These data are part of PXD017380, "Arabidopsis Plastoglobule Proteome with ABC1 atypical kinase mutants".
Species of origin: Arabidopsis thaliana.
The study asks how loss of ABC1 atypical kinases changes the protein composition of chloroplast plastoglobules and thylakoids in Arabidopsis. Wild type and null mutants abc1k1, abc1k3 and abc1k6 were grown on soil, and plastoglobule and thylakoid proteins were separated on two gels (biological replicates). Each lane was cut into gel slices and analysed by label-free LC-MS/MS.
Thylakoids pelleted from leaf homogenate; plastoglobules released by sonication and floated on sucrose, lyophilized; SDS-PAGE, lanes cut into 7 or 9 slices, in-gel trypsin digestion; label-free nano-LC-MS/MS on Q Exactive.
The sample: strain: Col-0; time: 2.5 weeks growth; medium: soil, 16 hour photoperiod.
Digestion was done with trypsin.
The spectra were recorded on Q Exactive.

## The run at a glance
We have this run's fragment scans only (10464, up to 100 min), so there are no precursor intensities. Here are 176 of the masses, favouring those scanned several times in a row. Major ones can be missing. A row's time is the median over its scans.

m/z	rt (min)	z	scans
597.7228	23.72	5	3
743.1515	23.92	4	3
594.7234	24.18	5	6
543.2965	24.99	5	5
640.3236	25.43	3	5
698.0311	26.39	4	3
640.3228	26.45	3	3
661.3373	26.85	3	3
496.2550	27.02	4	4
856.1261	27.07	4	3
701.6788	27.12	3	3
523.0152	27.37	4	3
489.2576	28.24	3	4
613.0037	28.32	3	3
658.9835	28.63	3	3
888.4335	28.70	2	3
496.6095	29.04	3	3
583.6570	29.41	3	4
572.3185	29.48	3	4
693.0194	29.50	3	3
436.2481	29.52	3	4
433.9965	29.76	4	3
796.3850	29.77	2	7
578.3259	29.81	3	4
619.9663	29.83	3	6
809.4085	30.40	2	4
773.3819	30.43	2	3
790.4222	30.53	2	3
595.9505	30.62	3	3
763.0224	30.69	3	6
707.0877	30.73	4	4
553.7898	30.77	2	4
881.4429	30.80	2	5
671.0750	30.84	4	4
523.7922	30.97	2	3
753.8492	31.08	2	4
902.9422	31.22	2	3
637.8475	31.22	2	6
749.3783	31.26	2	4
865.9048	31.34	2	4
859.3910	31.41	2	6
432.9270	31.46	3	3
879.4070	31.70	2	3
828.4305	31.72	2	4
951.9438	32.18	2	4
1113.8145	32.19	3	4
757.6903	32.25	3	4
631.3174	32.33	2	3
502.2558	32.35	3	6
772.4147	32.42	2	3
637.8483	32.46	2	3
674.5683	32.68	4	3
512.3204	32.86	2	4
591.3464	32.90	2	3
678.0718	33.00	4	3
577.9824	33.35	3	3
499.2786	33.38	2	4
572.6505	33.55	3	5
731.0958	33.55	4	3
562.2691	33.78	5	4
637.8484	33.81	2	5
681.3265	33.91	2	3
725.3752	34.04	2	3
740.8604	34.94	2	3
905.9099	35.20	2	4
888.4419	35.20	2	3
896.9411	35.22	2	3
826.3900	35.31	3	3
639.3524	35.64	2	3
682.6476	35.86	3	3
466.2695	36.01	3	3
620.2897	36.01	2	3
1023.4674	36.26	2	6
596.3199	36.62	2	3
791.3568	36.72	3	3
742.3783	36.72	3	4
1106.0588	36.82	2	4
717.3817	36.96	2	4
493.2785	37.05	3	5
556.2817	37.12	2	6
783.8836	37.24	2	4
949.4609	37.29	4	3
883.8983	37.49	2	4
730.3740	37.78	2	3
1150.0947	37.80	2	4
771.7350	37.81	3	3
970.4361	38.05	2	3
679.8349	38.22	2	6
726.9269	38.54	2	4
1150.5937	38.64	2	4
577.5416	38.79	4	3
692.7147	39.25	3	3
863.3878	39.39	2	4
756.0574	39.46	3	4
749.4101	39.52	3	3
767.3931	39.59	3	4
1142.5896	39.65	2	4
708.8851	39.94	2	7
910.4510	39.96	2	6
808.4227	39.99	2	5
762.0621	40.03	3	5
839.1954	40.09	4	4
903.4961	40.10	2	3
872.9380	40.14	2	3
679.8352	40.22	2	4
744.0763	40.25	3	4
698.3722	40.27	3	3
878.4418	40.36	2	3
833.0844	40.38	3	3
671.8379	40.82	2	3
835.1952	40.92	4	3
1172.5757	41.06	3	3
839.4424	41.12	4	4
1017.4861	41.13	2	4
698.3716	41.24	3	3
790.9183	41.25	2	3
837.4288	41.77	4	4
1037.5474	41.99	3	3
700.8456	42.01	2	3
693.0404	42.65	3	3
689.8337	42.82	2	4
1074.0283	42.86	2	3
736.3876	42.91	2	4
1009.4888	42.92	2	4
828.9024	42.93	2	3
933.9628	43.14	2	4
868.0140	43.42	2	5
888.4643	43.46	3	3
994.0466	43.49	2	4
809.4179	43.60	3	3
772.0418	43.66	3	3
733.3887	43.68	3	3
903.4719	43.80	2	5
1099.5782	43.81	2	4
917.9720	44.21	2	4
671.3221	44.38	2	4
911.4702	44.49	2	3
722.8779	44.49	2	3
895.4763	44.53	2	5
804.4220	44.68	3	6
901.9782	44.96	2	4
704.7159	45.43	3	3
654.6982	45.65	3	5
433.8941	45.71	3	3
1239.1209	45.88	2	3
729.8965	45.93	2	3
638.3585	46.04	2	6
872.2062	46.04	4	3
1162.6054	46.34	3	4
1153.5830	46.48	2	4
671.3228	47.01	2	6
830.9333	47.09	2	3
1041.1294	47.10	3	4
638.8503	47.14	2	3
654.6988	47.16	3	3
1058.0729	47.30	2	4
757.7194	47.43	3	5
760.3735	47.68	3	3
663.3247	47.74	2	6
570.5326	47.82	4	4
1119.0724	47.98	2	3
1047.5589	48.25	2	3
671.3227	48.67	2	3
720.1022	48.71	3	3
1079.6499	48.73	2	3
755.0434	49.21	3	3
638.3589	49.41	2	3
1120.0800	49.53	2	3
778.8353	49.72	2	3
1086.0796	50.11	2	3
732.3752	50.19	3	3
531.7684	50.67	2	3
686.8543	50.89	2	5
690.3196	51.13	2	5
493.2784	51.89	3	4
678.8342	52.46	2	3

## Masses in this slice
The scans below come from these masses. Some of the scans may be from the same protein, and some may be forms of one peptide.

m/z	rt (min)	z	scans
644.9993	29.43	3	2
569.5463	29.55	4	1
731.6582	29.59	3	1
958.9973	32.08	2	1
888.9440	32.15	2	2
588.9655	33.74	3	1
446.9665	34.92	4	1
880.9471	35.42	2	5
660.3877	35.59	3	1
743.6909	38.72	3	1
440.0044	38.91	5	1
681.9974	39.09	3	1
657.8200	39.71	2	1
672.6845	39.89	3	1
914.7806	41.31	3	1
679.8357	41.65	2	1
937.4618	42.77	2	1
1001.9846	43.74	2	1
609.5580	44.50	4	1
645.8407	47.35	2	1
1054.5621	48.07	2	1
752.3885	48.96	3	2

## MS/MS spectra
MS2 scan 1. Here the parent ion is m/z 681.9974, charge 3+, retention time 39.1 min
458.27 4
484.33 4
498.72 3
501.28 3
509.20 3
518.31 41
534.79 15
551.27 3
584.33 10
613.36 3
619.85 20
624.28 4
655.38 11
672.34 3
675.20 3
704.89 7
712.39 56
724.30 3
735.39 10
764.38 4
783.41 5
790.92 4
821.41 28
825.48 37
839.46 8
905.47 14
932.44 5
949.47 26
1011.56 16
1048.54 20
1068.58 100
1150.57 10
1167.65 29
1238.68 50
What each peak is: y4 at 518.31, y6 +GH at 712.39, y7 +L at 825.48, y8 +W at 1011.56, y9 +G at 1068.58, y9²⁺ at 534.79, y10 +V at 1167.65, y10²⁺ at 584.33, y11 +A at 1238.68, y11²⁺ at 619.85, y13²⁺ +GI at 704.89, y15²⁺ +GD at 790.92, y17²⁺ +DN at 905.47, y4-NH3 at 501.28, b7-H2O at 675.20
Best match: SM(ox)DNGDGIAVGWLGHPVFR, probability 99%
Protein: Photosystem II CP47 reaction center protein (psbB, P56777)

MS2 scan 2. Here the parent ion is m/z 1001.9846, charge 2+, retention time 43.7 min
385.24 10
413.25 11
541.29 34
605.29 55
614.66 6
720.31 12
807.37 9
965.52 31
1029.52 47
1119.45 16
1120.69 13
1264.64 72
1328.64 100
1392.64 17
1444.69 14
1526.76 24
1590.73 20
What each peak is: y4 at 605.29, y5 +D at 720.31, y8 +PVL at 1029.52, y11 +PSD at 1328.64, y13 +FD at 1590.73, b4 at 413.25, y4-CH4SO at 541.29, y8-CH4SO at 965.52, y11-CH4SO at 1264.64
Best match: ELAVFDPSDPVLDPM(ox)WR, probability 55% / ELAVFDPSDPVLDPMW(ox)R, probability 25% / ELAVFDPSDPVLDP(ox)MWR, probability 5%
Protein: Photosystem II CP47 reaction center protein (psbB, P56777)

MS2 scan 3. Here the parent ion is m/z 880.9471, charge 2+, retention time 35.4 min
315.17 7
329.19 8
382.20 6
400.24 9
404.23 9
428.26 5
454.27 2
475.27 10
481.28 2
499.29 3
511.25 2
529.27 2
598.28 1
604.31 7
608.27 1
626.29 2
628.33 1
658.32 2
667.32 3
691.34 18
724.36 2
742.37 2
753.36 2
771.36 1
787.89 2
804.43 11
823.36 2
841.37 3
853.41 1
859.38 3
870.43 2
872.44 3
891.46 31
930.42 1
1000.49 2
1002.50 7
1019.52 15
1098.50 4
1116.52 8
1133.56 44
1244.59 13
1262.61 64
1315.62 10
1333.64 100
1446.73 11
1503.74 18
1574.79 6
What each peak is: y3 +WAK at 404.23, y4 +A at 475.27, y5 +E at 604.31, y6 +S at 691.34, y7 +L at 804.43, y8 +S at 891.46, y9 +Q at 1019.52, y10 +N at 1133.56, y11 +E at 1262.61, y12 +A at 1333.64, y12²⁺ at 667.32, y13 +L at 1446.73, y14 +G at 1503.74, y15 +A at 1574.79, y15²⁺ at 787.89, b4 at 315.17, b5 +L at 428.26, b6 +A at 499.29, b7 +E at 628.33, b8 +N at 742.37, b9 +Q at 870.43, y9-NH3 at 1002.50, y10-NH3 at 1116.52, y11-H2O at 1244.59, y12-H2O at 1315.62, y12-H2O²⁺ at 658.32, b6-H2O at 481.28, b8-H2O at 724.36, b9-NH3 at 853.41, precursor-NH3²⁺ at 872.44
Best match: VSAGLAENQSLSEAWAK, probability 99%
Protein: Photosystem II CP47 reaction center protein (psbB, P56777)

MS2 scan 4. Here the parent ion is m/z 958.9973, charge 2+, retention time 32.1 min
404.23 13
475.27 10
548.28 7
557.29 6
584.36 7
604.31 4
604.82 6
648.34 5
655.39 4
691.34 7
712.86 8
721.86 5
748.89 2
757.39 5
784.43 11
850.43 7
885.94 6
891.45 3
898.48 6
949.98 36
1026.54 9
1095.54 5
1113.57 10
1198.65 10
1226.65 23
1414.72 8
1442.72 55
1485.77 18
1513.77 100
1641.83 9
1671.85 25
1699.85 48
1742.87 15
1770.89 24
Against scan 3, this peptide measures about 156.10 Da heavier. Shared peaks include scan 3's y3, y4, y5, y6 and y8. Moved by the same mass: scan 3's b5 to 584.36 (b6 here), b6 to 655.39 (b7 here), b7 to 784.43 (b8 here), b8 to 898.48 (b9 here), b9 to 1026.54 (b10 here).
What each peak is: y3 +WAK at 404.23, y4 +A at 475.27, y5 +E at 604.31, y6 +S at 691.34, y8 +SL at 891.45, b6 at 584.36, b7 +A at 655.39, b8 +E at 784.43, b9 +N at 898.48, b10 +Q at 1026.54, b11 +S at 1113.57, b11²⁺ at 557.29, b12 +L at 1226.65, b14 +SE at 1442.72, b14²⁺ at 721.86, b15 +A at 1513.77, b15²⁺ at 757.39, b16 +W at 1699.85, b16²⁺ at 850.43, b17 +A at 1770.89, b17²⁺ at 885.94, y17-H2O at 1742.87, b11-H2O at 1095.54, b11-H2O²⁺ at 548.28, b12-H2O²⁺ at 604.82, b13-H2O²⁺ at 648.34, b14-H2O²⁺ at 712.86, a12 at 1198.65, a15 at 1485.77, a16 at 1671.85, precursor-H2O²⁺ at 949.98
Best match: RVSAGLAENQSLSEAWAK, probability 99%
Protein: Photosystem II CP47 reaction center protein (psbB, P56777)

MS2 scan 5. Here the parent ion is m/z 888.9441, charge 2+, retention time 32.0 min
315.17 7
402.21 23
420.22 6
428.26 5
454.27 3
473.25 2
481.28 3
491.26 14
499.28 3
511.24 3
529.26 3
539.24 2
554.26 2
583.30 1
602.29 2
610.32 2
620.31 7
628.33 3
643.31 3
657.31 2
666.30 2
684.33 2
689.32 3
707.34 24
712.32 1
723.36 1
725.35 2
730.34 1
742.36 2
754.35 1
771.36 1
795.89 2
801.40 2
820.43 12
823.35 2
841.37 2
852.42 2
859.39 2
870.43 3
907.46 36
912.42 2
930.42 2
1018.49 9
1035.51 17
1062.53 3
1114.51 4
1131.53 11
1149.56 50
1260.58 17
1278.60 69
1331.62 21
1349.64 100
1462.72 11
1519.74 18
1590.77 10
What each peak is: y3 +WSK at 420.22, y4 +A at 491.26, y5 +E at 620.31, y6 +S at 707.34, y7 +L at 820.43, y8 +S at 907.46, y9 +Q at 1035.51, y10 +N at 1149.56, y11 +E at 1278.60, y12 +A at 1349.64, y13 +L at 1462.72, y14 +G at 1519.74, y15 +A at 1590.77, y15²⁺ at 795.89, b4 at 315.17, b7 +LAE at 628.33, b9 +NQ at 870.43, y3-H2O at 402.21, y4-H2O at 473.25, y5-H2O at 602.29, y6-H2O at 689.32, y9-NH3 at 1018.49, y11-H2O at 1260.58, y12-H2O at 1331.62, b7-H2O at 610.32, b8-NH3 at 725.35, b9-H2O at 852.42
Best match: VSAGLAENQSLSEAWSK, probability 99%
Protein: a variant or close relative of Photosystem II CP47 reaction center protein (psbB, P56777)

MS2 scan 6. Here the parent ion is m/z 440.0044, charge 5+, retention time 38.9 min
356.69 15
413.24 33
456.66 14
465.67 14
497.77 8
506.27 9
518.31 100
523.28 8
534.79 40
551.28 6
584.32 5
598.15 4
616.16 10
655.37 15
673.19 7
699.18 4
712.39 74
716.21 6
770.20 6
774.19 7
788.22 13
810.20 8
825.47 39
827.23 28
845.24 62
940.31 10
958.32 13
Against scan 1, this peptide measures about 152.02 Da heavier. Recurring here: that scan's y4, y6, y7, y9²⁺ and y10²⁺.
What each peak is: y4 at 518.31, y5 +H at 655.37, y6 +G at 712.39, y6²⁺ at 356.69, y7 +L at 825.47, y7²⁺ at 413.24, y8²⁺ +W at 506.27, y9²⁺ +G at 534.79, y10²⁺ +V at 584.32, b6 at 616.16, b7 +G at 673.19, b8 +D at 788.22, b9 +G at 845.24, b10 +I at 958.32, y8-NH3²⁺ at 497.77, b6-H2O at 598.15, b8-H2O at 770.20, b9-H2O at 827.23, b10-H2O at 940.31
Best match: AGSM(ox)DNGDGIAVGWLGHPVFR with an aluminium ion in place of three protons (+23.958 Da) (unlocalised), probability 90%
Protein: Photosystem II CP47 reaction center protein (psbB, P56777)

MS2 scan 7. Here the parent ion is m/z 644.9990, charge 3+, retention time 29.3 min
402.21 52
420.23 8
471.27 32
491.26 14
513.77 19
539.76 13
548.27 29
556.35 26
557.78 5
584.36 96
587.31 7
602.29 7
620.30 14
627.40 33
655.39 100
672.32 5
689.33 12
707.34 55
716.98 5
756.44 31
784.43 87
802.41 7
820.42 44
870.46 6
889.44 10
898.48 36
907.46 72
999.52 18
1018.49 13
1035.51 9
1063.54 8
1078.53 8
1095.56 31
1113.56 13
Compared with scan 5, the neutral mass is about 156.10 Da heavier. The peaks in common include scan 5's y3, y4, y5, y6, y7, y8 and y9. Shifted by that mass: scan 5's b4 to 471.27 (b5 here), b7 to 784.43 (b8 here).
What each peak is: y3 +WSK at 420.23, y4 +A at 491.26, y5 +E at 620.30, y6 +S at 707.34, y7 +L at 820.42, y8 +S at 907.46, y9 +Q at 1035.51, b5 at 471.27, b6 +L at 584.36, b7 +A at 655.39, b8 +E at 784.43, b9 +N at 898.48, b10²⁺ +Q at 513.77, b11 +S at 1113.56, y3-H2O at 402.21, y5-H2O at 602.29, y6-H2O at 689.33, y7-H2O at 802.41, y8-H2O at 889.44, y9-NH3 at 1018.49, b11-H2O at 1095.56, b11-H2O²⁺ at 548.27, a7 at 627.40, a8 at 756.44
Best match: RVSAGLAENQSLSEAWSK, probability 99%
Protein: a variant or close relative of Photosystem II CP47 reaction center protein (psbB, P56777)

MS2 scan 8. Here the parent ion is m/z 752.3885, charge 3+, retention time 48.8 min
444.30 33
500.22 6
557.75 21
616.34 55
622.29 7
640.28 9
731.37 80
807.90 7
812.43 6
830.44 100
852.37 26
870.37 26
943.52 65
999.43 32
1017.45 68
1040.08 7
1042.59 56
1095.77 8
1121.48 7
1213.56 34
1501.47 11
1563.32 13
What each peak is: y4 at 444.30, y6 +GD at 616.34, y7 +D at 731.37, y8 +V at 830.44, y9 +L at 943.52, y10 +V at 1042.59, b5 at 640.28, b7 +ET at 870.37, b8 +F at 1017.45, b10 +PV at 1213.56, y8-H2O at 812.43, b7-H2O at 852.37, b8-H2O at 999.43, PTFFE internal at 622.29
Best match: M(ox)PTFFETFPVVLVDGDGIVR, probability 90%
Protein: Photosystem II CP47 reaction center protein (psbB, P56777)

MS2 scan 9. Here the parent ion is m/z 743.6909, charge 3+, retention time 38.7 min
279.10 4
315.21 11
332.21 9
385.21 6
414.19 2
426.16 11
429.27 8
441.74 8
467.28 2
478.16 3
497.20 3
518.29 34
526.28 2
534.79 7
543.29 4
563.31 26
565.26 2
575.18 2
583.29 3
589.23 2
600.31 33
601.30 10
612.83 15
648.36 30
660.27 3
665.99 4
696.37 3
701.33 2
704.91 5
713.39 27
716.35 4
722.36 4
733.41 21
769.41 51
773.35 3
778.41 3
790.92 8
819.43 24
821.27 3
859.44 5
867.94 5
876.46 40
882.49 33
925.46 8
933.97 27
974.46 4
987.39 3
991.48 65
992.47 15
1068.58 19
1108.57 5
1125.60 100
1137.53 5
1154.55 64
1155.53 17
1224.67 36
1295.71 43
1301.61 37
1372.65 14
What each peak is: y6 at 769.41, y6²⁺ at 385.21, y7 +L at 882.49, y8 +W at 1068.58, y8²⁺ at 534.79, y9 +G at 1125.60, y9²⁺ at 563.31, y10 +V at 1224.67, y10²⁺ at 612.83, y11 +A at 1295.71, y11²⁺ at 648.36, y12²⁺ +I at 704.91, y13²⁺ +G at 733.41, y14²⁺ +D at 790.92, y15²⁺ +G at 819.43, y16²⁺ +N at 876.46, y17²⁺ +D at 933.97, b5 at 478.16, b9 at 821.27, y8-NH3²⁺ at 526.28, y9-NH3 at 1108.57, y16-NH3²⁺ at 867.94, y17-NH3²⁺ at 925.46, b6-NH3 at 575.18, b11-H2O at 987.39, precursor-CH4SO³⁺ at 722.36
Best match: AGSM(ox)DNGDGIAVGWLGH(cam)PVFR, probability 70% / something else, probability 30%
Protein: Photosystem II CP47 reaction center protein (psbB, P56777), if the peptide is right

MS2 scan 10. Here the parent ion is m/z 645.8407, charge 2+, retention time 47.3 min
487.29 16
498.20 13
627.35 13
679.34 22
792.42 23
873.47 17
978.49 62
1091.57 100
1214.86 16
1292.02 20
What each peak is: y5 at 679.34, y6 +I at 792.42, y8 +GE at 978.49, y9 +L at 1091.57
Best match: AQLGEIFELDR, probability 90%
Protein: Photosystem II CP47 reaction center protein (psbB, P56777)

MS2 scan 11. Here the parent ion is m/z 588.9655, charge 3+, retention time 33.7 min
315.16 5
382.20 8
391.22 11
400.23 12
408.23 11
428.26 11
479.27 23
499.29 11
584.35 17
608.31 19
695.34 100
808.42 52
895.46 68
What each peak is: y3 +W(kyn)AK at 408.23, y5 +EA at 608.31, y6 +S at 695.34, y7 +L at 808.42, y8 +S at 895.46, b6 at 499.29
Best match: VSAGLAENQSLSEAW(kyn)AK, probability 40% / something else, probability 60%
Protein: Photosystem II CP47 reaction center protein (psbB, P56777), if the peptide is right

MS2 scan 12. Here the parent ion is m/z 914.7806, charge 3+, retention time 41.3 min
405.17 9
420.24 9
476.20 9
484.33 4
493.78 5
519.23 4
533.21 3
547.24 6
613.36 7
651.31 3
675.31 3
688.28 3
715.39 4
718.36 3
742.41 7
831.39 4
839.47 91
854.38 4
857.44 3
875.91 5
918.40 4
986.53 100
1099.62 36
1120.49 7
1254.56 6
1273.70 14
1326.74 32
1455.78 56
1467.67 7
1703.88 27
What each peak is: no ion series assigned
Best match: no peptide assigned

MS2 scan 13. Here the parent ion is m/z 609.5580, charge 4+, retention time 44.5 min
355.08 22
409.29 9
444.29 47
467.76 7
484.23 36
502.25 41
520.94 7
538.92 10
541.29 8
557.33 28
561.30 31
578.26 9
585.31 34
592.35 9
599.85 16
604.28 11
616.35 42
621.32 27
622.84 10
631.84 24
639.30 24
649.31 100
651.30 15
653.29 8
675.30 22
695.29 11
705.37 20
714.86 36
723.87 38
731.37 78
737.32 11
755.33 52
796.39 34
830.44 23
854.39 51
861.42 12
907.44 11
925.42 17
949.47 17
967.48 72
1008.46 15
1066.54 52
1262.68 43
What each peak is: y4 at 444.29, y6 +GD at 616.35, y7 +D(al) at 755.33, y8 +V at 854.39, y9 +L at 967.48, y10 +V at 1066.54, y12 +PV at 1262.68, y12²⁺ at 631.84, y13²⁺ +F at 705.37, b4 at 502.25, b5 +F at 649.31, b6 +F at 796.39, b7 +E at 925.42, y7-H2O at 737.32, y9-H2O at 949.47, y12-H2O²⁺ at 622.84, b4-H2O at 484.23, b5-CH4SO at 585.31, b8-H2O at 1008.46, b9-H2O²⁺ at 578.26, a5 at 621.32
Best match: RM(ox)PTFFETFPVVLVDGDGIVR with an aluminium ion in place of three protons (+23.958 Da); the site is not settled, probability 80% / RMP(ox)TFFETFPVVLVDGDGIVR + an aluminium ion in place of three protons (+23.958 Da) (site open), probability 10%
Protein: Photosystem II CP47 reaction center protein (psbB, P56777)

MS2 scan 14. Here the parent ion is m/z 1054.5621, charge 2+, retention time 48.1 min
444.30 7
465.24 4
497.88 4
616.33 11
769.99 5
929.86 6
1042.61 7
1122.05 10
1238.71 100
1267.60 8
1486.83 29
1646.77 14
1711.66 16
Against scan 8, the neutral mass is about 147.03 Da lighter. Recurring here: that scan's y4, y6 and y10.
What each peak is: y4 at 444.30, y6 +GD at 616.33, y10 at 1042.61, y12 +PV at 1238.71, y14 +TF at 1486.83
Best match: PTFFETFPVVLVDGDGIVR, probability 90%
Protein: Photosystem II CP47 reaction center protein (psbB, P56777)

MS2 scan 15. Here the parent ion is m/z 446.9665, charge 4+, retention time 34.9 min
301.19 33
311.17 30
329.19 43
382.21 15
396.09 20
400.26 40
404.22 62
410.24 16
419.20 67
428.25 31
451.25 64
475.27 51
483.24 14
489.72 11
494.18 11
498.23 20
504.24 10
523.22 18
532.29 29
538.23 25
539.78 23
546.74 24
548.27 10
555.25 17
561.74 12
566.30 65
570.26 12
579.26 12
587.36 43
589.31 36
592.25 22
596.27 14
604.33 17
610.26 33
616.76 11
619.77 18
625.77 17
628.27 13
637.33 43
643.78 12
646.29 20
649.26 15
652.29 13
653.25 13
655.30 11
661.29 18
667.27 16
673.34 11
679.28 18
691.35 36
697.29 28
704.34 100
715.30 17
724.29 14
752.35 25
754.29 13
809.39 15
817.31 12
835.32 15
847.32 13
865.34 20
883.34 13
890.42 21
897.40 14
What each peak is: y3 +WAK at 404.22, y4 +A at 475.27, y5 +E(al) at 628.27, y6 +S at 715.30, y10²⁺ at 579.26, y11²⁺ +E at 643.78, b5 at 428.25, y5-H2O at 610.26, y6-H2O at 697.29, y8-H2O at 897.40, y10-H2O²⁺ at 570.26, b5-H2O at 410.24
Best match: VSAGLAENQSLSEAWAK and an aluminium ion in place of three protons (+23.958 Da), position not fixed by the fragments, probability 40% / something else, probability 60%
Protein: Photosystem II CP47 reaction center protein (psbB, P56777), if the peptide is right

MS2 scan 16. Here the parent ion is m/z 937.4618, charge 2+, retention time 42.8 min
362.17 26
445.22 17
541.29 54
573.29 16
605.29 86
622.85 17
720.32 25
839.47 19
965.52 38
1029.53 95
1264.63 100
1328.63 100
What each peak is: y4 at 605.29, y5 +D at 720.32, y8 +PVL at 1029.53, y11 +PSD at 1328.63, y4-CH4SO at 541.29, y8-CH4SO at 965.52, y11-CH4SO at 1264.63, VFD internal at 362.17
Best match: LAVFDPSDPVLDPM(ox)WR, probability 55% / LAVFDPSDPVLDPMW(ox)R, probability 25% / LAVFDPSDPVLDP(ox)MWR, probability 5%
Protein: Photosystem II CP47 reaction center protein (psbB, P56777)

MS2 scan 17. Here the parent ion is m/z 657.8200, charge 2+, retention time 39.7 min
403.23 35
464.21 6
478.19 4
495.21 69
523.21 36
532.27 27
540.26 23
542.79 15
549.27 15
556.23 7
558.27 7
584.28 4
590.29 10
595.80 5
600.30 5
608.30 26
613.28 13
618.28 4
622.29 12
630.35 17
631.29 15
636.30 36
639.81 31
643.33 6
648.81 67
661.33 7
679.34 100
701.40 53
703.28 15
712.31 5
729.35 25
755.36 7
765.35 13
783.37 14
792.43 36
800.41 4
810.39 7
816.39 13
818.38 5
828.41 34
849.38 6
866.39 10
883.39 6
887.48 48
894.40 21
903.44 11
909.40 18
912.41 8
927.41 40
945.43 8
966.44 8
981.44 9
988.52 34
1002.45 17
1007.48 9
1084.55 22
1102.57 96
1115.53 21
Relative to scan 10, this peptide measures about 23.96 Da heavier. Recurring here: that scan's y5 and y6. Moved by the same mass: that scan's y8 to 1002.45, y9 to 1115.53.
What each peak is: y3 +LDR at 403.23, y4 +E at 532.27, y5 +F at 679.34, y6 +I at 792.43, y7 +E(al) at 945.43, y8 +G at 1002.45, y9 +L at 1115.53, y9²⁺ at 558.27, y10²⁺ +Q at 622.29, b5 at 523.21, b6 +I at 636.30, b7 +F at 783.37, b8 +E at 912.41, y5-H2O at 661.33, y7-H2O at 927.41, y7-H2O²⁺ at 464.21, y9-H2O²⁺ at 549.27, b6-H2O at 618.28, b7-H2O at 765.35, b8-H2O at 894.40, b9-H2O at 1007.48, a5 at 495.21, a6 at 608.30, a7 at 755.36, precursor-H2O²⁺ at 648.81
Best match: AQLGEIFELDR + an aluminium ion in place of three protons (+23.958 Da) (site open), probability 90%
Protein: Photosystem II CP47 reaction center protein (psbB, P56777)

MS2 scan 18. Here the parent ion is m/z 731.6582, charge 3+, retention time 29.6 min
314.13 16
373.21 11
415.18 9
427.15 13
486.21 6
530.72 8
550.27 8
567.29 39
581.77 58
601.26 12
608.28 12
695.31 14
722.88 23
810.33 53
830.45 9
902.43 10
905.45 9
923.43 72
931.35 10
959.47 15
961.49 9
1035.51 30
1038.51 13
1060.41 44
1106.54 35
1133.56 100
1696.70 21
What each peak is: y5 at 608.28, y6 +S at 695.31, y7 +D at 810.33, y8 +I at 923.43, y10 +PL at 1133.56, y10²⁺ at 567.29, b3 +SPE at 314.13, b4 +T at 415.18, b6 +GE at 601.26, b9 +ESN at 931.35, b10 +E at 1060.41
Best match: SPETGEESNEPLIDSSHEHV, probability 90%
Protein: Cystinosin homolog (At5g40670, P57758)

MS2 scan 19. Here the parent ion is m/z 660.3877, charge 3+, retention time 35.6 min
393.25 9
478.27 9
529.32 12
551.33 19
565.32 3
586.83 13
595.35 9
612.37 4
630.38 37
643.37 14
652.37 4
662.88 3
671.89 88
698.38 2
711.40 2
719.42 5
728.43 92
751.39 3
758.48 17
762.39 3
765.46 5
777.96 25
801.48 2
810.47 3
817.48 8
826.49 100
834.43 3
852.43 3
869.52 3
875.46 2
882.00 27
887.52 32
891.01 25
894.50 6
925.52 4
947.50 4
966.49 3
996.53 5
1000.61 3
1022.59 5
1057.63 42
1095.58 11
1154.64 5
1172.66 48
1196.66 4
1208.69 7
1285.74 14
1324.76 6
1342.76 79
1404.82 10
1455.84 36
What each peak is: y6 at 630.38, y7 +K at 758.48, y8 +E at 887.52, y9 +I at 1000.61, y10 +G at 1057.63, y10²⁺ at 529.32, y11 +D at 1172.66, y11²⁺ at 586.83, y12 +L at 1285.74, y12²⁺ at 643.37, y13 +G at 1342.76, y13²⁺ at 671.89, y14 +I at 1455.84, y14²⁺ at 728.43, y15²⁺ +V at 777.96, y16²⁺ +P at 826.49, y16³⁺ at 551.33, y17²⁺ +E at 891.01, y6-H2O at 612.37, y8-H2O at 869.52, y11-H2O at 1154.64, y13-H2O at 1324.76, y13-H2O²⁺ at 662.88, y14-H2O²⁺ at 719.42, y16-H2O²⁺ at 817.48, y17-H2O²⁺ at 882.00
Best match: VVEPVIGLDGIEKPSVVTK, probability 99%
Protein: Dihydrolipoyllysine-residue acetyltransferase component 1 of pyruvate dehydrogenase complex, mitochondrial (LTA3, Q0WQF7)

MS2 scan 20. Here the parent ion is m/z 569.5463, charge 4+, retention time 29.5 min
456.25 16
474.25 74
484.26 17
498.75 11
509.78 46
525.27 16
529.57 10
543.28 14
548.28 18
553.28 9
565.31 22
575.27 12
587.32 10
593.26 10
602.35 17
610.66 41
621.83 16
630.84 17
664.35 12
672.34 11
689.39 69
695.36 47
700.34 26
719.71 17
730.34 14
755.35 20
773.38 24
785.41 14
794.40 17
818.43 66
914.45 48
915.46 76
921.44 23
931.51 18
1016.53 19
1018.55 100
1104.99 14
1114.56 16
What each peak is: y4 at 474.25, y5 +K at 602.35, y6 +S at 689.39, y7 +E at 818.43, y8 +L at 931.51, y9 +S at 1018.55, y9²⁺ at 509.78, y11²⁺ +EI at 630.84, y12²⁺ +E at 695.36, y16²⁺ at 915.46, y16³⁺ at 610.66, b5 at 543.28, b7 +ET at 773.38, y4-H2O at 456.25, y11-H2O²⁺ at 621.83, b5-H2O at 525.27, b7-H2O at 755.35
Best match: TESKPETLEEISLESKPETK, probability 99%
Protein: Calcium-dependent protein kinase 1 (CPK1, Q06850)

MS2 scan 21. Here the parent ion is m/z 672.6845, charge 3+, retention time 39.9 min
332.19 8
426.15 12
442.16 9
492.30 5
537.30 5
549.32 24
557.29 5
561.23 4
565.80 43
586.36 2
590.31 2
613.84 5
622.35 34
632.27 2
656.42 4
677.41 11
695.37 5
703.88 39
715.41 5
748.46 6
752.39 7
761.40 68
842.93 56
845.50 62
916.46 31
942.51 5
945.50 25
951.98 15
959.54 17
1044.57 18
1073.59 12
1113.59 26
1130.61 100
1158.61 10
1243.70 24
What each peak is: y4 at 492.30, y5 +G at 549.32, y6 +K at 677.41, y7 +A at 748.46, y8 +P at 845.50, y9 +N at 959.54, y10 +N at 1073.59, y10²⁺ at 537.30, y11 +G at 1130.61, y11²⁺ at 565.80, y12 +I at 1243.70, y12²⁺ at 622.35, y13²⁺ +Y at 703.88, y14²⁺ +D at 761.40, y15²⁺ +Y at 842.93, y16²⁺ +F at 916.46, y17²⁺ +A at 951.98, b3 +LAF at 332.19, y9-NH3 at 942.51, y11-NH3 at 1113.59, y11-NH3²⁺ at 557.29, y12-NH3²⁺ at 613.84, y13-NH3²⁺ at 695.37, y14-H2O²⁺ at 752.39, YDY internal at 442.16
Best match: LAFYDYIGNNPAKGGLFR, probability 99%
Protein: Photosystem II CP47 reaction center protein (psbB, P56777)

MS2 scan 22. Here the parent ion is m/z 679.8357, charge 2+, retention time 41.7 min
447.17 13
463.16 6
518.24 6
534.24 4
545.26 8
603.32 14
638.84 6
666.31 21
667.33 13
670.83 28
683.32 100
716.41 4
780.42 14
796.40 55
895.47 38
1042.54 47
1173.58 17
What each peak is: y5 at 683.32, y6 +I at 796.40, y7 +V at 895.47, y8 +F at 1042.54, y9 +M at 1173.58, b4-NH3 at 447.17, b5-H2O at 545.26, precursor-H2O²⁺ at 670.83
Best match: QGMFVIP(ox)FM(ox)TR, probability 70% / something else, probability 30%
Protein: Photosystem II CP47 reaction center protein (psbB, P56777), if the peptide is right

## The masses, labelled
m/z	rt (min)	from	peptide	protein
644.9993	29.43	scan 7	RVSAGLAENQSLSEAWSK	a variant or close relative of psbB
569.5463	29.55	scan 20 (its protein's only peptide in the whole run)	TESKPETLEEISLESKPETK	CPK1 (rests on one peptide)
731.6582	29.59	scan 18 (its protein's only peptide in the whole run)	SPETGEESNEPLIDSSHEHV	At5g40670 (rests on one peptide)
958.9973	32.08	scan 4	RVSAGLAENQSLSEAWAK	psbB
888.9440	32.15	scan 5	VSAGLAENQSLSEAWSK	a variant or close relative of psbB
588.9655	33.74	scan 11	VSAGLAENQSLSEAW(kyn)AK (only a guess)	psbB, if the peptide is right
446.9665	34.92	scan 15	VSAGLAENQSLSEAWAK with an aluminium ion in place of three protons (+23.958 Da) (unlocalised) (only a guess)	psbB, if the peptide is right
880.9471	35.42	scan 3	VSAGLAENQSLSEAWAK	psbB
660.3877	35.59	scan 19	VVEPVIGLDGIEKPSVVTK	LTA3
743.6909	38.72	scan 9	AGSM(ox)DNGDGIAVGWLGH(cam)PVFR (uncertain)	psbB, if the peptide is right
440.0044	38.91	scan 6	AGSM(ox)DNGDGIAVGWLGHPVFR and an aluminium ion in place of three protons (+23.958 Da), position not fixed by the fragments	psbB
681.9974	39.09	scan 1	SM(ox)DNGDGIAVGWLGHPVFR	psbB
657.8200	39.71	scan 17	AQLGEIFELDR with an aluminium ion in place of three protons (+23.958 Da); the site is not settled	psbB
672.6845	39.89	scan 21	LAFYDYIGNNPAKGGLFR	psbB
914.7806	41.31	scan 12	unassigned	-
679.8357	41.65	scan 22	QGMFVIP(ox)FM(ox)TR (uncertain)	psbB, if the peptide is right
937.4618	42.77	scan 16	LAVFDPSDPVLDPM(ox)WR (site uncertain)	psbB
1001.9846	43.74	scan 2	ELAVFDPSDPVLDPM(ox)WR (site uncertain)	psbB
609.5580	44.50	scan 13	RM(ox)PTFFETFPVVLVDGDGIVR, carrying an aluminium ion in place of three protons (+23.958 Da) at an undetermined site (site uncertain)	psbB
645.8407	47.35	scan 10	AQLGEIFELDR	psbB
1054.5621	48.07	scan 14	PTFFETFPVVLVDGDGIVR	psbB
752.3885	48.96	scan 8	M(ox)PTFFETFPVVLVDGDGIVR	psbB

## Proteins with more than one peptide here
- Scans 1, 2, 3, 4, 5, 6, 7, 8, 10, 13, 14, 16, 17 and 21: 13 peptides of Photosystem II CP47 reaction center protein (psbB, P56777) or of its close relatives. Scans 9, 11, 15 and 22 may belong here too.